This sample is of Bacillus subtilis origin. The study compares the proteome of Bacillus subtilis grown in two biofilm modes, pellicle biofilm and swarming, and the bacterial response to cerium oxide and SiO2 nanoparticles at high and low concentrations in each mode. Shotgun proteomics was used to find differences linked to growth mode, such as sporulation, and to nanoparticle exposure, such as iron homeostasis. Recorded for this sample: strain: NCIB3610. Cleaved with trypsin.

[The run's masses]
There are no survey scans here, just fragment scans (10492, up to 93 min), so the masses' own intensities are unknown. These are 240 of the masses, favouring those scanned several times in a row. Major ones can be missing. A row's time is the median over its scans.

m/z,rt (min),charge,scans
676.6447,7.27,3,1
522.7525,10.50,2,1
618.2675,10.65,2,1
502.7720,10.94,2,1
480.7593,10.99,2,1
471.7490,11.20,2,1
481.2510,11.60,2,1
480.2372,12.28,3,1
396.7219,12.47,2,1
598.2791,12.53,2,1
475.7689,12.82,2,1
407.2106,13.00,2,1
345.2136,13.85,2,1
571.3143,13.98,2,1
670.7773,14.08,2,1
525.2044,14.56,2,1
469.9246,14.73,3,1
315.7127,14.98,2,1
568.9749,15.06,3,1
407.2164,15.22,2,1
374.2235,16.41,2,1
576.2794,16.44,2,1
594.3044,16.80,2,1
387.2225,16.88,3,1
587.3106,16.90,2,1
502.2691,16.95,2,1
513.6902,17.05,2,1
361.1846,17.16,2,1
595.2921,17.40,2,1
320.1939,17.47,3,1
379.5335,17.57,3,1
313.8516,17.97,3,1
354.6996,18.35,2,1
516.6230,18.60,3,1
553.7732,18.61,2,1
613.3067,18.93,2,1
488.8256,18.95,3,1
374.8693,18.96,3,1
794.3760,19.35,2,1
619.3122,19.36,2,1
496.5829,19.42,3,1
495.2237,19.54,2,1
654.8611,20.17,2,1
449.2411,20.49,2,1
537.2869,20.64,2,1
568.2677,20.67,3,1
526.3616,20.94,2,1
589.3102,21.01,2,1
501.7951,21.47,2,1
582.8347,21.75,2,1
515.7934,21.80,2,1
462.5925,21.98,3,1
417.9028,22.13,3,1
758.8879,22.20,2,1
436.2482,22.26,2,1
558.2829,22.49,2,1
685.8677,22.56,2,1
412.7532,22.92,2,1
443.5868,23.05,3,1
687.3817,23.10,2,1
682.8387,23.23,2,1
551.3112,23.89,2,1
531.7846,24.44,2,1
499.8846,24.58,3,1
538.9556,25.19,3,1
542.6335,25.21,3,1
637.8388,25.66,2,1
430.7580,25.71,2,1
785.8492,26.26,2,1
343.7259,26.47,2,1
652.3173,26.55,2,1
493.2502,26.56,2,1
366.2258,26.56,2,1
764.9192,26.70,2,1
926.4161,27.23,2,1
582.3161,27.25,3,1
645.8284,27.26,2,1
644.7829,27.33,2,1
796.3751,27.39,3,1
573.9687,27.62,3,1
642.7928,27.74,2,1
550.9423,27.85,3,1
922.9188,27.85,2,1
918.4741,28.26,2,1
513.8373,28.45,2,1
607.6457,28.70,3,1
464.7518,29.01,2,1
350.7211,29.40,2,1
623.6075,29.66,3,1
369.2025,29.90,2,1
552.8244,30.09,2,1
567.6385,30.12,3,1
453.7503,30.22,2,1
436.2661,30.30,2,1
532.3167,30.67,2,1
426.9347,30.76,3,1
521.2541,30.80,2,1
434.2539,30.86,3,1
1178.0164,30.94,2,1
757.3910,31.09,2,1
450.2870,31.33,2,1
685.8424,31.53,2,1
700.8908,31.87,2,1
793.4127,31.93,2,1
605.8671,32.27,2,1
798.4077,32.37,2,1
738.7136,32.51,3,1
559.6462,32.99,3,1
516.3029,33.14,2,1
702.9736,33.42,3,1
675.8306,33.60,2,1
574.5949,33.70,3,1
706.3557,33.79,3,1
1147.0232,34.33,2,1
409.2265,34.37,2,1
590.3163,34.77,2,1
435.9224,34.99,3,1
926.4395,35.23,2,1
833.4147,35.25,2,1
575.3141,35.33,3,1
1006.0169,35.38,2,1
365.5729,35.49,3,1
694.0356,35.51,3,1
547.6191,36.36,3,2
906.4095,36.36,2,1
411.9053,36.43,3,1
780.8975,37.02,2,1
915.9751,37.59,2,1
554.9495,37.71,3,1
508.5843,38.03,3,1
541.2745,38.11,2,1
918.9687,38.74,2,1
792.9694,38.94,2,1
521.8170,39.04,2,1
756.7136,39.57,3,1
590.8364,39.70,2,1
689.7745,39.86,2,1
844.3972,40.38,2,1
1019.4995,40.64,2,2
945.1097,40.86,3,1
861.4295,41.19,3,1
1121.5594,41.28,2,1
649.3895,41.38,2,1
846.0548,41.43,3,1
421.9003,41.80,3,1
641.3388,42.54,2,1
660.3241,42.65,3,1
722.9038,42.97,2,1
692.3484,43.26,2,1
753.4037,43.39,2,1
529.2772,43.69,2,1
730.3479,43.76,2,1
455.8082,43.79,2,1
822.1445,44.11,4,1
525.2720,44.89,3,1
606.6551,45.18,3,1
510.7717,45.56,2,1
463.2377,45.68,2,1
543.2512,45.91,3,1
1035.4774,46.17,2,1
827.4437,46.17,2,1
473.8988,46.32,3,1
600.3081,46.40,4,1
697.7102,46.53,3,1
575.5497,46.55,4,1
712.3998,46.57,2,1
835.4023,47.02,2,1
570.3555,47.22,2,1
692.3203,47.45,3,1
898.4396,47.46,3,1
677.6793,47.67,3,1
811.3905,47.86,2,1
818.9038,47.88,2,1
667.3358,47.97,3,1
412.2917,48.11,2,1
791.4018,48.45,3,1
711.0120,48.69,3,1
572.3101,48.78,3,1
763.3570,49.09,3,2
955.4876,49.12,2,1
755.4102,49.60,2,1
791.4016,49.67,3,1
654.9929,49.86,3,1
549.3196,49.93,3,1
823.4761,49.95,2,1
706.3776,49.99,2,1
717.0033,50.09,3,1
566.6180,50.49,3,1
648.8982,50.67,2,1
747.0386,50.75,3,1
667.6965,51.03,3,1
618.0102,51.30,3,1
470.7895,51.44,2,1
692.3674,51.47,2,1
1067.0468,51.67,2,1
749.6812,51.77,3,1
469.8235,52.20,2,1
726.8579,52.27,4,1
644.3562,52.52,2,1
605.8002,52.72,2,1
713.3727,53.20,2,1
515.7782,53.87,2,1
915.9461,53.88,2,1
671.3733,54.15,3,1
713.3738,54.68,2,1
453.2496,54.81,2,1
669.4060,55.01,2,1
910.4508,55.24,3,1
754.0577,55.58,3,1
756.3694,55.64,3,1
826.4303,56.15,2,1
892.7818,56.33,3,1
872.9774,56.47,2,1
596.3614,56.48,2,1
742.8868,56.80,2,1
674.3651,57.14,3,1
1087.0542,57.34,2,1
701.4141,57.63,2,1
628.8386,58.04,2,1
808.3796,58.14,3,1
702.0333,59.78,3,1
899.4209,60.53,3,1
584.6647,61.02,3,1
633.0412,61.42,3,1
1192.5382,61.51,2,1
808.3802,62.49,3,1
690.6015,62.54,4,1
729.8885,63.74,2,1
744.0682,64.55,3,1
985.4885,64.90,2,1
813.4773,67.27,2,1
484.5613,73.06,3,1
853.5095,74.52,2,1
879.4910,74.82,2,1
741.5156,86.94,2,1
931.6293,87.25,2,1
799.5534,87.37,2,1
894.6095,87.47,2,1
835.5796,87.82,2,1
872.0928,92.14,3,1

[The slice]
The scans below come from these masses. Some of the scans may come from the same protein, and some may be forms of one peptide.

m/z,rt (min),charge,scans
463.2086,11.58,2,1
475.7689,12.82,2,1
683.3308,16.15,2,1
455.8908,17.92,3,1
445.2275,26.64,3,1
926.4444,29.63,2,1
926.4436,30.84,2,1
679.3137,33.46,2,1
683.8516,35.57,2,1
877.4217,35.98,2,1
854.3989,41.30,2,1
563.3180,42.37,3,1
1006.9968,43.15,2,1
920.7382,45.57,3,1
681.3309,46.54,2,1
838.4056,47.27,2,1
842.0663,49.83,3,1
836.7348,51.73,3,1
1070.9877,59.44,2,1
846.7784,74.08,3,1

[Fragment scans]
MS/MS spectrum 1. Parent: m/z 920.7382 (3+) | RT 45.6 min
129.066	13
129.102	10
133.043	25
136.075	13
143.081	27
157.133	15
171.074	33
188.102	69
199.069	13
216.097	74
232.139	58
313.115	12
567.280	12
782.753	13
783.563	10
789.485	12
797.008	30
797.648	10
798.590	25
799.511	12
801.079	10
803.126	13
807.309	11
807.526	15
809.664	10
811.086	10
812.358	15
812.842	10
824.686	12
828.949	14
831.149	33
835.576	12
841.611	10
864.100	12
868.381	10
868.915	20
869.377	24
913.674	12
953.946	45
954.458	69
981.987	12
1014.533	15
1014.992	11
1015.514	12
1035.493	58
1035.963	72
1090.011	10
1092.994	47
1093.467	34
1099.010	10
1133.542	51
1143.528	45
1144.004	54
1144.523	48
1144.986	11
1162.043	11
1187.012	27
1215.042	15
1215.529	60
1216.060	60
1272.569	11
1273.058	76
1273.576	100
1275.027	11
What it could be: {"NTDGSTDYGILQINSRW(diox)WC(cam)NDGR": 0.25, "NTDGSTDYGILQINSRWW(diox)C(cam)NDGR": 0.10}
Localization is not certain.
Source protein: Lysozyme C (LYZ, P00698, Gallus gallus), a common contaminant, if the peptide is right
Assigned peaks (top candidate): 133.043 immonium C(cam), 136.075 immonium Y, 188.102 a(2), 199.069 b(2)-NH3, 216.097 b(2), 232.139 y(2), 313.115 b(3)-H2O, 807.309 y(6), 812.358 y(12)²⁺, 868.915 y(13)²⁺, 953.946 y(15)²⁺, 1035.493 y(16)²⁺, 1092.994 y(17)²⁺, 1143.528 y(18)²⁺, 1215.529 y(20)²⁺, 1273.058 y(21)²⁺

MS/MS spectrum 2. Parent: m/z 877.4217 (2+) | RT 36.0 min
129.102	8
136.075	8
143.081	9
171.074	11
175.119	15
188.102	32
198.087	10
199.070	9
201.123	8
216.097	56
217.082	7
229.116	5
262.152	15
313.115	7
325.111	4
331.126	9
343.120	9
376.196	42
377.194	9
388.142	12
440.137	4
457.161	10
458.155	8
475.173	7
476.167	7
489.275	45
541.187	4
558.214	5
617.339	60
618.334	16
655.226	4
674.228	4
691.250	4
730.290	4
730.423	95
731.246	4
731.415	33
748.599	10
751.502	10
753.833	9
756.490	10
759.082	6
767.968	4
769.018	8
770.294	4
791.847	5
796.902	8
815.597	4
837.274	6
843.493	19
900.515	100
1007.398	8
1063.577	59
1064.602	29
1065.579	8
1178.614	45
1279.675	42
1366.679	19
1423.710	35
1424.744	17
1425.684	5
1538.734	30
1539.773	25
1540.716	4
What it could be: {"NTDGSTDYGILQINSR": 0.99}
Source protein: Lysozyme C (LYZ, P00698, Gallus gallus), a common contaminant
Assigned peaks: 136.075 immonium Y, 175.119 y(1), 188.102 a(2), 198.087 b(2)-H2O, 199.070 b(2)-NH3, 216.097 b(2), 217.082 int TD, 262.152 y(2), 313.115 b(3)-H2O, 331.126 b(3), 376.196 y(3), 388.142 b(4), 457.161 b(5)-H2O, 458.155 b(5)-NH3, 475.173 b(5), 489.275 y(4), 558.214 b(6)-H2O, 617.339 y(5), 674.228 b(7)-NH3, 691.250 b(7), 730.423 y(6), 837.274 b(8)-NH3, 843.493 y(7), 900.515 y(8), 1007.398 b(10)-NH3, 1063.577 y(9), 1178.614 y(10), 1279.675 y(11), 1366.679 y(12), 1423.710 y(13), 1538.734 y(14)

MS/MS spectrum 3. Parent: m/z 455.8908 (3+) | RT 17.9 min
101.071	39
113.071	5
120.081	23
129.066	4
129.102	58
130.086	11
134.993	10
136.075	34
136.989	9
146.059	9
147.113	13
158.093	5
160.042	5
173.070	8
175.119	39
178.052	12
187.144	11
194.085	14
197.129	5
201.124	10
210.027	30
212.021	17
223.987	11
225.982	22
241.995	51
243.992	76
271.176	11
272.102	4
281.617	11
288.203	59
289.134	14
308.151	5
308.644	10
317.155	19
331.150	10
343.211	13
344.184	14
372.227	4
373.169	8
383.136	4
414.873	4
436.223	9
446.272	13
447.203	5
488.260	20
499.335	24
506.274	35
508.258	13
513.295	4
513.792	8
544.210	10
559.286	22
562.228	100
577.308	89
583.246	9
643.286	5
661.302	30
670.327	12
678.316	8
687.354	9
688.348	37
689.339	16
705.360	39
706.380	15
What it could be: {"C(cam)KGTDVQAW(diox)IR": 0.90}
Source protein: Lysozyme C (LYZ, P00698, Gallus gallus), a common contaminant
Assigned peaks: 101.071 immonium Q, 158.093 y(1)-NH3, 175.119 y(1), 271.176 y(2)-NH3, 272.102 b(2)-NH3, 281.617 b(5)²⁺, 288.203 y(2), 289.134 b(2), 331.150 b(6)²⁺, 373.169 int GTDV, 447.203 b(4), 488.260 y(3)-H2O, 506.274 y(3), 544.210 b(5)-H2O, 562.228 b(5), 577.308 y(4), 643.286 b(6)-H2O, 661.302 b(6), 688.348 y(5)-NH3, 705.360 y(5)

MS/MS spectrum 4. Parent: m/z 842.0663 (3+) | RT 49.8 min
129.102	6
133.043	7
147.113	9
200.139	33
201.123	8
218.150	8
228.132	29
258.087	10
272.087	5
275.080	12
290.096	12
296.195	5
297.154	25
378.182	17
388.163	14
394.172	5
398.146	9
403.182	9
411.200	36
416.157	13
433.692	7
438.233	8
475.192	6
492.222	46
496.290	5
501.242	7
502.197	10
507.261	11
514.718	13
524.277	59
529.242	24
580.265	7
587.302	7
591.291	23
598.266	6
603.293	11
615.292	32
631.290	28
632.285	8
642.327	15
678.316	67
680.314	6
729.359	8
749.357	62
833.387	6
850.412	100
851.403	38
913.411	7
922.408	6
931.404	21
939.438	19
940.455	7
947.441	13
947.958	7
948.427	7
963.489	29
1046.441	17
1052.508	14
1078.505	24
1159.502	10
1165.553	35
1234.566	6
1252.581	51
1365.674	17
What it could be: {"NLC(cam)NIP(ox)C(cam)SALLSSDITASVNC(cam)AK": 0.70}
Source protein: Lysozyme C (LYZ, P00698, Gallus gallus), a common contaminant, if the peptide is right
Assigned peaks: 129.102 y(1)-H2O, 133.043 immonium C(cam), 147.113 y(1), 200.139 a(2), 201.123 y(2)-NH3, 218.150 y(2), 228.132 b(2), 272.087 int SSD-H2O, 275.080 int C(cam)N, 290.096 int SSD, 378.182 y(3), 388.163 b(3), 403.182 int LSSD, 475.192 y(4)-NH3, 492.222 y(4), 591.291 y(5), 598.266 b(5)-NH3, 615.292 b(5), 678.316 y(6), 749.357 y(7), 833.387 y(8)-NH3, 850.412 y(8), 963.489 y(9), 1046.441 b(9), 1078.505 y(10), 1159.502 b(10), 1165.553 y(11), 1234.566 y(12)-H2O, 1252.581 y(12), 1365.674 y(13)

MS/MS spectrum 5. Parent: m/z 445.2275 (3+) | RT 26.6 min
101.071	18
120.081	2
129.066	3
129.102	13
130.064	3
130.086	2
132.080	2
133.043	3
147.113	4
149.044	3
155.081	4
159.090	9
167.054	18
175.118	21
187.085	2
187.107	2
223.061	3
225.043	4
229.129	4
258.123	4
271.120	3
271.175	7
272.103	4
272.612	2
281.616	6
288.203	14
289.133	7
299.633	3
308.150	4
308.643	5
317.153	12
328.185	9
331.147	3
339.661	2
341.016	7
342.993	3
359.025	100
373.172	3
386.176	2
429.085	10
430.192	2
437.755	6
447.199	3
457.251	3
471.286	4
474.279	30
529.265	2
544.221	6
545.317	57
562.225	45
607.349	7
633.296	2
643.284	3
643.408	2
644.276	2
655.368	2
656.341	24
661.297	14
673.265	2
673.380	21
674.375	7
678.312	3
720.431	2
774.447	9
Compared with scan 3, this peptide measures about 31.99 Da lighter. Shared peaks include that scan's b(2), b(4), b(5), b(5)²⁺, b(6), b(6)²⁺, y(1) and y(2). Shifted by that mass: that scan's y(3) to 474.279, y(4) to 545.317, y(5) to 673.380.
What it could be: {"C(cam)KGTDVQAWIR": 0.99}
Source protein: Lysozyme C (LYZ, P00698, Gallus gallus), a common contaminant
Assigned peaks: 101.071 immonium Q, 133.043 a(1), 159.090 immonium W, 175.118 y(1), 229.129 y(3)-NH3²⁺, 258.123 int AW, 271.120 b(2)-H2O, 271.175 y(2)-NH3, 272.103 b(2)-NH3, 272.612 b(5)-H2O²⁺, 281.616 b(5)²⁺, 288.203 y(2), 289.133 b(2), 331.147 b(6)²⁺, 373.172 int GTDV, 386.176 b(7)-H2O²⁺, 447.199 b(4), 457.251 y(3)-NH3, 474.279 y(3), 544.221 b(5)-H2O, 545.317 y(4), 562.225 b(5), 633.296 a(6), 643.284 b(6)-H2O, 644.276 b(6)-NH3, 656.341 y(5)-NH3, 661.297 b(6), 673.380 y(5)

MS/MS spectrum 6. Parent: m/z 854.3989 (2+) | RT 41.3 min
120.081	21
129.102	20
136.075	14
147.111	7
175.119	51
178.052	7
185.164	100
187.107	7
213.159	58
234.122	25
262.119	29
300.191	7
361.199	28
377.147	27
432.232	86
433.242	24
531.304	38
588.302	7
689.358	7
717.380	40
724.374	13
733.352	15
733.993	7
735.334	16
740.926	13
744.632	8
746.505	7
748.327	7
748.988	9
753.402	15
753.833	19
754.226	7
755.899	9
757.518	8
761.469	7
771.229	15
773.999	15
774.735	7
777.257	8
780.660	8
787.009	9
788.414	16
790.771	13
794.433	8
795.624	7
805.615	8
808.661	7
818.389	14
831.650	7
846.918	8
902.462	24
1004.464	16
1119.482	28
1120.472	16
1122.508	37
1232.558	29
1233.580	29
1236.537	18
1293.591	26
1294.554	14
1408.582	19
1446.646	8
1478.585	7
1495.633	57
What it could be: {"IVSDGNGM(diox)NAWVAWR": 0.90}
Source protein: Lysozyme C (LYZ, P00698, Gallus gallus), a common contaminant
Assigned peaks: 175.119 y(1), 185.164 a(2), 187.107 int VS, 213.159 b(2), 300.191 b(3), 361.199 y(2), 432.232 y(3), 531.304 y(4), 717.380 y(5), 748.327 y(13)²⁺, 788.414 y(6), 902.462 y(7), 1122.508 y(9), 1236.537 y(10), 1293.591 y(11), 1408.582 y(12), 1478.585 y(13)-NH3, 1495.633 y(13)

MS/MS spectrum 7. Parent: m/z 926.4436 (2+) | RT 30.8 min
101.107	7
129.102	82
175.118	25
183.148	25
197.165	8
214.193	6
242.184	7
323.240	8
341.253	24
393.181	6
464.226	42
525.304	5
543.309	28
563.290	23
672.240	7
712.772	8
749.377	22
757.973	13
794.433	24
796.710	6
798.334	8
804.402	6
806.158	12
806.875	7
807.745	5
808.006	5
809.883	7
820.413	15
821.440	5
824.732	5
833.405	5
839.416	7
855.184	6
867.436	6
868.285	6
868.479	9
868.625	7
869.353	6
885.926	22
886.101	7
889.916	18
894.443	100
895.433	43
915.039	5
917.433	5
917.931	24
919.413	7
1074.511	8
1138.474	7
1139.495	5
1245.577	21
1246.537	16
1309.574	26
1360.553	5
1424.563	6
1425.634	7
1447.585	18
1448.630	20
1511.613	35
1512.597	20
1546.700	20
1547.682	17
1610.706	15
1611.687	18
What it could be: {"KIVSDGNGM(ox)NAWVAW(diox)R": 0.90}
Source protein: Lysozyme C (LYZ, P00698, Gallus gallus), a common contaminant
Assigned peaks: 101.107 a(1), 175.118 y(1), 214.193 a(2), 242.184 b(2), 323.240 b(3)-H2O, 341.253 b(3), 393.181 y(2), 464.226 y(3), 525.304 b(5)-H2O, 543.309 b(5), 563.290 y(4), 749.377 y(5), 820.413 y(6), 894.443 p-CH4SO²⁺, 917.433 p-H2O²⁺, 917.931 p-NH3²⁺, 1074.511 y(9)-CH4SO, 1245.577 y(11)-CH4SO, 1309.574 y(11), 1511.613 y(13), 1546.700 y(14)-CH4SO, 1610.706 y(14)

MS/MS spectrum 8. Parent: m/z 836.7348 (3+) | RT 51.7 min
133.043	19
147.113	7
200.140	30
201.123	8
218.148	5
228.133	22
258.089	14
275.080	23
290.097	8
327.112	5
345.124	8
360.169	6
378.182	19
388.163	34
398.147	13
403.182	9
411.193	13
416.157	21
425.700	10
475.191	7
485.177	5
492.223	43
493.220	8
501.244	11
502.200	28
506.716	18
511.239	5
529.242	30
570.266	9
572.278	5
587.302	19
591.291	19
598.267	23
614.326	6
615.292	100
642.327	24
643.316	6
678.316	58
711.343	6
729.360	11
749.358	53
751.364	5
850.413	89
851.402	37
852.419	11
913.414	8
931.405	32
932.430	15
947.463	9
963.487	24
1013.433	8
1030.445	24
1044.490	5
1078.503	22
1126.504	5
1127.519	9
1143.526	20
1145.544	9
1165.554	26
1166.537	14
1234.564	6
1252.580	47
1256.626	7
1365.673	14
What it could be: {"NLC(cam)NIPC(cam)SALLSSDITASVNC(cam)AK": 0.99}
Source protein: Lysozyme C (LYZ, P00698, Gallus gallus), a common contaminant
Assigned peaks: 133.043 immonium C(cam), 147.113 y(1), 200.140 a(2), 201.123 y(2)-NH3, 218.148 y(2), 228.133 b(2), 258.089 int PC(cam), 275.080 int C(cam)N, 290.097 int SSD, 327.112 int PC(cam)S-H2O, 345.124 int PC(cam)S, 360.169 a(3), 378.182 y(3), 388.163 b(3), 403.182 int LSSD, 416.157 int PC(cam)SA, 425.700 y(8)²⁺, 475.191 y(4)-NH3, 485.177 b(4)-NH3, 492.223 y(4), 502.200 b(4), 529.242 int PC(cam)SAL, 591.291 y(5), 598.267 b(5)-NH3, 615.292 b(5), 642.327 int PC(cam)SALL, 678.316 y(6), 749.358 y(7), 850.413 y(8), 947.463 y(18)²⁺, 963.487 y(9), 1013.433 b(9)-NH3, 1030.445 b(9), 1078.503 y(10), 1126.504 b(10)-NH3, 1143.526 b(10), 1165.554 y(11), 1234.564 y(12)-H2O, 1252.580 y(12), 1256.626 b(11), 1365.673 y(13)

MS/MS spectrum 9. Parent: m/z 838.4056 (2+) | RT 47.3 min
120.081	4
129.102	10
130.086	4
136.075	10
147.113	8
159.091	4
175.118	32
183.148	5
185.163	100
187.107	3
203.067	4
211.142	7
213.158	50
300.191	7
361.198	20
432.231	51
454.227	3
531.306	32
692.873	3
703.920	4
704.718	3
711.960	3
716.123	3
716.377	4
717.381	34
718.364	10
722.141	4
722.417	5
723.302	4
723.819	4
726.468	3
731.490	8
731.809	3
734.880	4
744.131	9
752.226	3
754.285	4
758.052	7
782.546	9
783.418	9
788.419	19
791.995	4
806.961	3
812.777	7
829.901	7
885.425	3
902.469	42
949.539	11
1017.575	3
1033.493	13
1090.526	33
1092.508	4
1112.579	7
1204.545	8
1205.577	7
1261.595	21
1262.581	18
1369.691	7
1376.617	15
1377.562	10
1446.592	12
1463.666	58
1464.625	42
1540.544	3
Compared with scan 6, the neutral mass is about 31.99 Da lighter. Shared peaks include scan 6's b(3), y(1), y(2), y(3), y(4), y(5), y(6) and y(7). Moved by the same mass: that scan's y(9) to 1090.526, y(10) to 1204.545, y(11) to 1261.595, y(12) to 1376.617, y(13) to 1463.666.
What it could be: {"IVSDGNGMNAWVAWR": 0.99}
Source protein: Lysozyme C (LYZ, P00698, Gallus gallus), a common contaminant
Assigned peaks: 159.091 immonium W, 175.118 y(1), 185.163 a(2), 187.107 int VS, 203.067 int SD, 213.158 b(2), 300.191 b(3), 361.198 y(2), 432.231 y(3), 454.227 b(5)-H2O, 531.306 y(4), 717.381 y(5), 723.819 y(13)-NH3²⁺, 788.419 y(6), 829.901 p-NH3²⁺, 885.425 y(7)-NH3, 902.469 y(7), 1033.493 y(8), 1090.526 y(9), 1204.545 y(10), 1261.595 y(11), 1376.617 y(12), 1463.666 y(13)

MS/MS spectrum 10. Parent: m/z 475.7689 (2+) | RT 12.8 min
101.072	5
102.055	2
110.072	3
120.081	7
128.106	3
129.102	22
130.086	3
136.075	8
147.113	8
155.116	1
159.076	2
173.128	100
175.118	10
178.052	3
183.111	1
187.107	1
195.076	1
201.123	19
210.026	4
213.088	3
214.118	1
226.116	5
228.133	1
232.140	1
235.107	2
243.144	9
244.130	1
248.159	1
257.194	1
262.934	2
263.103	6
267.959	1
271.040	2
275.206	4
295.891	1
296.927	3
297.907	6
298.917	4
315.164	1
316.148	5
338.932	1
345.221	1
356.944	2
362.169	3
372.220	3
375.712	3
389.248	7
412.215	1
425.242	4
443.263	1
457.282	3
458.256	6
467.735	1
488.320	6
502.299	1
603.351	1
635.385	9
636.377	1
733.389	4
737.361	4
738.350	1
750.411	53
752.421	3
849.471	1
What it could be: {"TVDFVNKK": 0.99}
Source protein: Glucose-6-phosphate isomerase (pgi, P80860)
Assigned peaks: 120.081 immonium F, 129.102 y(1)-H2O, 130.086 y(1)-NH3, 147.113 y(1), 173.128 a(2), 183.111 b(2)-H2O, 201.123 b(2), 214.118 int VN, 235.107 int DF-CO, 243.144 int NK, 257.194 y(2)-H2O, 263.103 int DF, 275.206 y(2), 316.148 b(3), 362.169 int VDF, 372.220 y(3)-NH3, 375.712 y(6)²⁺, 389.248 y(3), 425.242 y(7)²⁺, 488.320 y(4), 635.385 y(5), 733.389 y(6)-NH3, 750.411 y(6), 849.471 y(7)

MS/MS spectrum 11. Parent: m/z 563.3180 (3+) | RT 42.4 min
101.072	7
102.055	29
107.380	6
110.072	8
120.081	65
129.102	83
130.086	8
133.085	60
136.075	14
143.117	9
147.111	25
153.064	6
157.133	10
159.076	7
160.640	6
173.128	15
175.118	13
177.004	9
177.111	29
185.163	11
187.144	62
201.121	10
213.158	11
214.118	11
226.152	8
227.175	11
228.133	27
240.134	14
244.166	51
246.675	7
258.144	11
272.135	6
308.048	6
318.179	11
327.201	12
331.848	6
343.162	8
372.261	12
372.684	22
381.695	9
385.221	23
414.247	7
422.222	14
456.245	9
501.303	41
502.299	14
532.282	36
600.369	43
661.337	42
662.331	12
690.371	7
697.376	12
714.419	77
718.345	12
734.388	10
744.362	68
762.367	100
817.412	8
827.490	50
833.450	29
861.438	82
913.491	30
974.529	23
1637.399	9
What it could be: {"RDLFETVLNVEKPK": 0.99}
Source protein: Glucose-6-phosphate isomerase (pgi, P80860)
Assigned peaks: 102.055 immonium E, 120.081 immonium F, 129.102 y(1)-H2O, 130.086 y(1)-NH3, 147.111 y(1), 185.163 int VL-CO, 213.158 int VL, 214.118 int NV, 228.133 int LN, 240.134 int EK-H2O, 244.166 y(2), 258.144 int EK, 272.135 b(2), 327.201 int VLN, 343.162 int NVE, 372.261 y(3), 372.684 b(6)-H2O²⁺, 381.695 b(6)²⁺, 385.221 b(3), 414.247 y(7)²⁺, 422.222 b(7)-H2O²⁺, 456.245 int LNVE, 501.303 y(4), 532.282 b(4), 600.369 y(5), 661.337 b(5), 697.376 y(6)-NH3, 714.419 y(6), 744.362 b(6)-H2O, 762.367 b(6), 827.490 y(7), 833.450 a(7), 861.438 b(7), 974.529 b(8)

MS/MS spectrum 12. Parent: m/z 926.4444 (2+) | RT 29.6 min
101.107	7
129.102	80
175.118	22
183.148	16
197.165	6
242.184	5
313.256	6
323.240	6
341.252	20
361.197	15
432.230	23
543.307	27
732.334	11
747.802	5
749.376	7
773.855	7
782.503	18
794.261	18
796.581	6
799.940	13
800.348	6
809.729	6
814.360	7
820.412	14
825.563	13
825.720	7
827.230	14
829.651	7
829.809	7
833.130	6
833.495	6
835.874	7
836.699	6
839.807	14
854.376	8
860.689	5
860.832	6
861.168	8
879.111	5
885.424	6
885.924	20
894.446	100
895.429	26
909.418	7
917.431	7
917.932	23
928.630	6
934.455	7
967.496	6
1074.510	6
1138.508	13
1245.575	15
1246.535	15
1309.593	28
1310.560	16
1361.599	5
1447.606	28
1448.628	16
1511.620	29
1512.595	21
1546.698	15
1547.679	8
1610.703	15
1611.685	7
Same precursor as scan 7. A modification may sit on another residue here, which would move the fragments between the two sites. Recurring here: that scan's b(3), b(5), y(1), y(5), y(6), y(11), y(13) and y(14).
What it could be: {"KIVSDGNGM(ox)NAW(diox)VAWR": 0.85}
Source protein: Lysozyme C (LYZ, P00698, Gallus gallus), a common contaminant
Assigned peaks: 101.107 a(1), 175.118 y(1), 242.184 b(2), 313.256 a(3), 323.240 b(3)-H2O, 341.252 b(3), 361.197 y(2), 432.230 y(3), 543.307 b(5), 732.334 y(5)-NH3, 747.802 y(13)-NH3²⁺, 749.376 y(5), 820.412 y(6), 894.446 p-CH4SO²⁺, 917.431 p-H2O²⁺, 917.932 p-NH3²⁺, 934.455 y(7), 1074.510 y(9)-CH4SO, 1138.508 y(9), 1245.575 y(11)-CH4SO, 1309.593 y(11), 1511.620 y(13), 1546.698 y(14)-CH4SO, 1610.703 y(14)

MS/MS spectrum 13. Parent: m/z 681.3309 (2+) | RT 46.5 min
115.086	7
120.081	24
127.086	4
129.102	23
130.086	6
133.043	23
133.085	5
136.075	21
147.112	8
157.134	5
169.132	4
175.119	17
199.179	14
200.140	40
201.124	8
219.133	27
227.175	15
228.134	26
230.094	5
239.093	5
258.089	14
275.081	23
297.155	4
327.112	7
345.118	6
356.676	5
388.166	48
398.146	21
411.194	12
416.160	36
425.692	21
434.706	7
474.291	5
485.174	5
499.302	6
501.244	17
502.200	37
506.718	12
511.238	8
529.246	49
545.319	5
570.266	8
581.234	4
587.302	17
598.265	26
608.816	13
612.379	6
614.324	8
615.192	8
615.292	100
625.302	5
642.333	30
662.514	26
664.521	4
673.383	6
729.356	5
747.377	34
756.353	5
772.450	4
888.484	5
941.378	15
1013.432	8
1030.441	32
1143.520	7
Relative to scan 8, this peptide measures about 1146.54 Da lighter. Shared peaks include scan 8's b(2), b(3), b(4), b(5), b(9) and b(10). Shifted by that mass: scan 8's y(13) to 219.133 (y(2) here).
What it could be: {"NLC(cam)NIPC(cam)SALLS": 0.99}
Source protein: Lysozyme C (LYZ, P00698, Gallus gallus), a common contaminant
Assigned peaks: 133.043 immonium C(cam), 199.179 int LL-CO, 200.140 a(2), 201.124 y(2)-H2O, 219.133 y(2), 227.175 int LL, 228.134 b(2), 230.094 int PC(cam)-CO, 258.089 int PC(cam), 275.081 int C(cam)N, 388.166 b(3), 416.160 int PC(cam)SA, 485.174 b(4)-NH3, 501.244 int LC(cam)NI, 502.200 b(4), 529.246 int PC(cam)SAL, 598.265 b(5)-NH3, 615.292 b(5), 729.356 y(7)-H2O, 747.377 y(7), 941.378 b(8)-H2O, 1013.432 b(9)-NH3, 1030.441 b(9), 1143.520 b(10)

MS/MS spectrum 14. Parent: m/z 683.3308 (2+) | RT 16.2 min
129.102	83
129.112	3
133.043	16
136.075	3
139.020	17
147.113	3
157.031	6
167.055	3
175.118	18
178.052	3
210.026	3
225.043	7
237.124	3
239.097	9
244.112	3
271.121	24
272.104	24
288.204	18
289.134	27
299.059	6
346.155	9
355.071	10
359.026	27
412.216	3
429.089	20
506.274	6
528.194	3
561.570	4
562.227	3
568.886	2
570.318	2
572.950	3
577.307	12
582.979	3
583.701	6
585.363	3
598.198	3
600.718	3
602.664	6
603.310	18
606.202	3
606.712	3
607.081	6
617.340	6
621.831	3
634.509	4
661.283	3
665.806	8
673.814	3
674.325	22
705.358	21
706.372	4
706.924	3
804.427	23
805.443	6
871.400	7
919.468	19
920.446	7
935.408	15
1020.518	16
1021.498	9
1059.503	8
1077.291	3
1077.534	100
Same neutral mass as scan 3, in a different charge state, but 2 min earlier. Recurring here: that scan's b(2), b(5), y(1), y(2), y(3), y(4) and y(5).
What it could be: {"C(cam)KGTDVQAW(diox)IR": 0.90}
Source protein: Lysozyme C (LYZ, P00698, Gallus gallus), a common contaminant
Assigned peaks: 129.112 immonium R, 133.043 a(1), 175.118 y(1), 271.121 b(2)-H2O, 272.104 b(2)-NH3, 288.204 y(2), 289.134 b(2), 346.155 b(3), 506.274 y(3), 562.227 b(5), 577.307 y(4), 603.310 y(10)²⁺, 674.325 p-H2O²⁺, 705.358 y(5), 804.427 y(6), 919.468 y(7), 1020.518 y(8), 1059.503 y(9)-H2O, 1077.534 y(9)

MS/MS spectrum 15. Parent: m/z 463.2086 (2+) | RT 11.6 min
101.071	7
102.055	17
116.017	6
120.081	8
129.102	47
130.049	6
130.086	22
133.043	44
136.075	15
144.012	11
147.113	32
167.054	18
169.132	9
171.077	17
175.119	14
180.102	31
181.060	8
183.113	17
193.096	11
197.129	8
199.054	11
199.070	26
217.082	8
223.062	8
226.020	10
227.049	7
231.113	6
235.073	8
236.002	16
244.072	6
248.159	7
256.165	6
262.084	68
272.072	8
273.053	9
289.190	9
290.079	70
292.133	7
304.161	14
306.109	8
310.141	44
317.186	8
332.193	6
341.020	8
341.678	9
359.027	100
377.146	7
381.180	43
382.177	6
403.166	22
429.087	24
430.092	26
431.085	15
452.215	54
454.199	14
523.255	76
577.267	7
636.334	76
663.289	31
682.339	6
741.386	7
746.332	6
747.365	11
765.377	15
What it could be: {"C(cam)ELAAAM(diox)K": 0.90}
Source protein: Lysozyme C (LYZ, P00698, Gallus gallus), a common contaminant
Assigned peaks: 102.055 immonium E, 129.102 y(1)-H2O, 130.086 y(1)-NH3, 133.043 a(1), 147.113 y(1), 235.073 int AM(diox), 256.165 int LAA, 262.084 a(2), 272.072 b(2)-H2O, 290.079 b(2), 292.133 y(2)-H2O, 306.109 int AAM(diox), 310.141 y(2), 377.146 int AAAM(diox), 381.180 y(3), 403.166 b(3), 452.215 y(4), 454.199 p-H2O²⁺, 523.255 y(5), 636.334 y(6), 747.365 y(7)-H2O, 765.377 y(7)

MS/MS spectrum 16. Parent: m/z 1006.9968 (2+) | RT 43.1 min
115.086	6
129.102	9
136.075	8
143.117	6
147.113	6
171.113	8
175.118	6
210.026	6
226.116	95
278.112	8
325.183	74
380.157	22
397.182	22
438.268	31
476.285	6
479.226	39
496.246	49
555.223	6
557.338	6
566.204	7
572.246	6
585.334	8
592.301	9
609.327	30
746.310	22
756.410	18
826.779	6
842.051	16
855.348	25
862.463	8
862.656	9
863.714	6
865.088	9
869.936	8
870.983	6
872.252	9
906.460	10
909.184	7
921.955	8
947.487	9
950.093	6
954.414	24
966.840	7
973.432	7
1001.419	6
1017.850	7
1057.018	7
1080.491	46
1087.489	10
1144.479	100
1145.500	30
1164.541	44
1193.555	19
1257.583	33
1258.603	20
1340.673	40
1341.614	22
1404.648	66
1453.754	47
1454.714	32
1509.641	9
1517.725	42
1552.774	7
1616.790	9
What it could be: {"GNPQVIFIGNNISSSYM(ox)R": 0.99}
Source protein: Glucose-6-phosphate isomerase (pgi, P80860)
Assigned peaks: 136.075 immonium Y, 175.118 y(1), 325.183 int PQV, 380.157 b(4)-NH3, 397.182 b(4), 438.268 int PQVI, 479.226 b(5)-NH3, 496.246 b(5), 555.223 y(4)-NH3, 572.246 y(4), 585.334 int PQVIF, 592.301 b(6)-NH3, 609.327 b(6), 746.310 y(6), 756.410 b(7), 973.432 y(8), 1087.489 y(9), 1144.479 y(10), 1257.583 y(11), 1404.648 y(12), 1517.725 y(13), 1616.790 y(14)

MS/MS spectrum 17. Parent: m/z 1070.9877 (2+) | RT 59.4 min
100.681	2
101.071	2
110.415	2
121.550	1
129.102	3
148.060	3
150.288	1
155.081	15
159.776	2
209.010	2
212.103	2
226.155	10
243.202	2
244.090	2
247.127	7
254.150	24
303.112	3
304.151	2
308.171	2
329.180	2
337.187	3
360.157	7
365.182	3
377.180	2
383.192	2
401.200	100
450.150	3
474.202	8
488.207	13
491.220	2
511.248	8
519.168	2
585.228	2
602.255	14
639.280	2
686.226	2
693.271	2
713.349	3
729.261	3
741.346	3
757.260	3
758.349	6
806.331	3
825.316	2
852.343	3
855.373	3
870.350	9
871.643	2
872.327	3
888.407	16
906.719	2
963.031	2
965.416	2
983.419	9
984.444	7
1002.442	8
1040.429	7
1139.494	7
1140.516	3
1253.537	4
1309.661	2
What it could be: {"AC(cam)AM(ox)SGYLLGVNPFDQPGVE": 0.99}
Source protein: Glucose-6-phosphate isomerase (pgi, P80860)
Assigned peaks: 101.071 immonium Q, 148.060 y(1), 155.081 int PG, 212.103 int NP, 244.090 int DQ, 247.127 y(2), 254.150 int PGV, 303.112 b(3), 304.151 y(3), 383.192 y(4)-H2O, 401.200 y(4), 450.150 b(4), 511.248 y(5)-H2O, 519.168 b(5)-H2O, 757.260 b(7), 852.343 b(8)-H2O, 870.350 b(8), 888.407 y(8), 965.416 b(9)-H2O, 983.419 b(9), 984.444 y(9)-H2O, 1002.442 y(9), 1140.516 y(11)-H2O

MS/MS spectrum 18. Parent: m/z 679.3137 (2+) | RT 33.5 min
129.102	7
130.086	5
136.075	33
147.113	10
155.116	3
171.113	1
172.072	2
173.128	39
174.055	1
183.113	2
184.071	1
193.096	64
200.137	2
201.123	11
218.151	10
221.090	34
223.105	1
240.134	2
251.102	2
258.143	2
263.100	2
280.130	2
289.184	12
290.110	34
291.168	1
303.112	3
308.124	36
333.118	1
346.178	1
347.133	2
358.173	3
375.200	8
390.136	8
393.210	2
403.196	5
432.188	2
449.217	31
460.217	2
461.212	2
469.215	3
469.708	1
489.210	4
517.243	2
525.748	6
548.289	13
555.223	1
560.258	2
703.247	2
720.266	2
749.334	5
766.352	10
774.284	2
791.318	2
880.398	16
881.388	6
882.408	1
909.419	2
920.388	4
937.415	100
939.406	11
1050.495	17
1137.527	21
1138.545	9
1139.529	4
What it could be: {"GYSLGNW(diox)VC(cam)AAK": 0.90}
Source protein: Lysozyme C (LYZ, P00698, Gallus gallus), a common contaminant
Assigned peaks: 129.102 y(1)-H2O, 130.086 y(1)-NH3, 136.075 immonium Y, 147.113 y(1), 171.113 int LG, 172.072 int GN, 193.096 a(2), 201.123 y(2)-NH3, 218.151 y(2), 221.090 b(2), 223.105 int YS-CO, 240.134 int SLG-H2O, 251.102 int YS, 258.143 int SLG, 280.130 a(3), 289.184 y(3), 290.110 b(3)-H2O, 303.112 int C(cam)AA, 308.124 b(3), 333.118 int NW(diox), 403.196 b(4)-H2O, 432.188 y(4)-NH3, 449.217 y(4), 460.217 b(5)-H2O, 469.215 y(8)²⁺, 489.210 int GNW(diox)V, 517.243 y(9)-NH3²⁺, 525.748 y(9)²⁺, 548.289 y(5), 560.258 y(10)-H2O²⁺, 749.334 y(6)-NH3, 766.352 y(6), 880.398 y(7), 909.419 b(8), 920.388 y(8)-NH3, 937.415 y(8), 1050.495 y(9), 1137.527 y(10)

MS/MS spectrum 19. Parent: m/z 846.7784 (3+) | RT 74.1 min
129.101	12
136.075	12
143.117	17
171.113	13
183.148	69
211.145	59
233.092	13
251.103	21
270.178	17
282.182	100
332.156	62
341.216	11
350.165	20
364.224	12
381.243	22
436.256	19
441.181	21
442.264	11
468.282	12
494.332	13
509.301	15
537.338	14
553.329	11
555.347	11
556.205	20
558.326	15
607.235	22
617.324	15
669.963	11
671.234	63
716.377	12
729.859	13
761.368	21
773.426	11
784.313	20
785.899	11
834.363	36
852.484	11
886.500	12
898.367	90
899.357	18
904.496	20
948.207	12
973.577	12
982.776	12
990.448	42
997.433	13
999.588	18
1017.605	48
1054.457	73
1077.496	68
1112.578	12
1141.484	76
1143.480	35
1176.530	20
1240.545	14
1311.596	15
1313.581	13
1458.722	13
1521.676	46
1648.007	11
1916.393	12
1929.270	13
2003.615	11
What it could be: {"YSVLTAVGLLPIAVSGVNIDDM(ox)M(ox)K": 0.99}
Source protein: Glucose-6-phosphate isomerase (pgi, P80860)
Assigned peaks: 129.101 y(1)-H2O, 136.075 immonium Y, 143.117 int AV-CO, 171.113 int AV, 183.148 int LP-CO, 211.145 int LP, 233.092 b(2)-H2O, 251.103 b(2), 270.178 int VGL, 282.182 int PIA, 332.156 b(3)-H2O, 341.216 int AVGL, 350.165 b(3), 441.181 y(3), 468.282 int PIAVS, 556.205 y(4), 607.235 y(5)-CH4SO, 617.324 b(6)-H2O, 671.234 y(5), 761.368 y(14)²⁺, 773.426 b(8)-H2O, 784.313 y(6), 834.363 y(7)-CH4SO, 886.500 b(9)-H2O, 898.367 y(7), 904.496 b(9), 990.448 y(9)-CH4SO, 997.433 y(8), 999.588 b(10)-H2O, 1017.605 b(10), 1054.457 y(9), 1141.484 y(10), 1240.545 y(11), 1311.596 y(12)

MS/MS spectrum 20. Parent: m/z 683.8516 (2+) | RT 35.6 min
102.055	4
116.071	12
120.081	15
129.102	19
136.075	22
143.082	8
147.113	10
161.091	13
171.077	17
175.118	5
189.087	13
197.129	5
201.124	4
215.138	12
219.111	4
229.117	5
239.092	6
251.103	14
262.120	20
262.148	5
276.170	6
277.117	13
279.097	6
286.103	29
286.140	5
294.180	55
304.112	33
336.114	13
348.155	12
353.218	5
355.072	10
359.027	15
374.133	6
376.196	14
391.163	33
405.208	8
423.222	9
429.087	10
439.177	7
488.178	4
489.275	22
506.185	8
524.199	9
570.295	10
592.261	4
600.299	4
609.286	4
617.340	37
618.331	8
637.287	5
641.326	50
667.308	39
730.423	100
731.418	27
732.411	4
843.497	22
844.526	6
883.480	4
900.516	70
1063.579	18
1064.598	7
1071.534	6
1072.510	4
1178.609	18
Compared with scan 2, the neutral mass is about 387.14 Da lighter. The peaks in common include scan 2's y(3), y(4), y(5), y(6), y(7), y(8), y(9) and y(10). Shifted by that mass: that scan's b(7) to 304.112 (b(3) here).
What it could be: {"STDYGILQINSR": 0.99}
Source protein: Lysozyme C (LYZ, P00698, Gallus gallus), a common contaminant
Assigned peaks: 136.075 immonium Y, 161.091 a(2), 171.077 b(2)-H2O, 175.118 y(1), 189.087 b(2), 251.103 int DY-CO, 262.148 y(2), 279.097 int DY, 286.103 b(3)-H2O, 304.112 b(3), 376.196 y(3), 489.275 y(4), 506.185 b(5)-H2O, 524.199 b(5), 600.299 y(5)-NH3, 609.286 a(6), 617.340 y(5), 637.287 b(6), 730.423 y(6), 843.497 y(7), 900.516 y(8), 1063.579 y(9), 1178.609 y(10)

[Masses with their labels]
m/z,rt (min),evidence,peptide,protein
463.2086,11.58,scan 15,C(cam)ELAAAM(diox)K,"LYZ of Gallus gallus, a contaminant"
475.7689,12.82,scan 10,TVDFVNKK,pgi
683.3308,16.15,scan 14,C(cam)KGTDVQAW(diox)IR,"LYZ of Gallus gallus, a contaminant"
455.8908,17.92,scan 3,C(cam)KGTDVQAW(diox)IR,"LYZ of Gallus gallus, a contaminant"
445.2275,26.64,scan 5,C(cam)KGTDVQAWIR,"LYZ of Gallus gallus, a contaminant"
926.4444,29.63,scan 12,KIVSDGNGM(ox)NAW(diox)VAWR,"LYZ of Gallus gallus, a contaminant"
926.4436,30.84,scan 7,KIVSDGNGM(ox)NAWVAW(diox)R,"LYZ of Gallus gallus, a contaminant"
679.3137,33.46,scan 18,GYSLGNW(diox)VC(cam)AAK,"LYZ of Gallus gallus, a contaminant"
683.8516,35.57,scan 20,STDYGILQINSR,"LYZ of Gallus gallus, a contaminant"
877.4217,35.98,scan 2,NTDGSTDYGILQINSR,"LYZ of Gallus gallus, a contaminant"
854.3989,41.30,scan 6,IVSDGNGM(diox)NAWVAWR,"LYZ of Gallus gallus, a contaminant"
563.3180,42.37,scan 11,RDLFETVLNVEKPK,pgi
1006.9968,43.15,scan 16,GNPQVIFIGNNISSSYM(ox)R,pgi
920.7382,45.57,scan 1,NTDGSTDYGILQINSRW(diox)WC(cam)NDGR (only a guess),"LYZ of Gallus gallus, a contaminant, if the peptide is right"
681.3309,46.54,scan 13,NLC(cam)NIPC(cam)SALLS,"LYZ of Gallus gallus, a contaminant"
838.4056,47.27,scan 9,IVSDGNGMNAWVAWR,"LYZ of Gallus gallus, a contaminant"
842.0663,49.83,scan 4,NLC(cam)NIP(ox)C(cam)SALLSSDITASVNC(cam)AK (uncertain),"LYZ of Gallus gallus, a contaminant, if the peptide is right"
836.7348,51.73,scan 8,NLC(cam)NIPC(cam)SALLSSDITASVNC(cam)AK,"LYZ of Gallus gallus, a contaminant"
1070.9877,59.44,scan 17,AC(cam)AM(ox)SGYLLGVNPFDQPGVE,pgi
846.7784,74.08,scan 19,YSVLTAVGLLPIAVSGVNIDDM(ox)M(ox)K,pgi

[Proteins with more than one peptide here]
- Scans 2, 3, 5, 6, 7, 8, 9, 12, 13, 14, 15, 18 and 20: 9 peptides of Lysozyme C (LYZ, P00698, Gallus gallus), a common contaminant. These scans cover residues 24-31, 40-51, 64-79, 92-130 and 133-143 of its 147 residues. Scans 1 and 4 may belong here too.
- Scans 10, 11, 16, 17 and 19: 5 peptides of Glucose-6-phosphate isomerase (pgi, P80860). These scans cover residues 109-126, 208-231, 322-335, 357-364 and 403-422 of its 450 residues.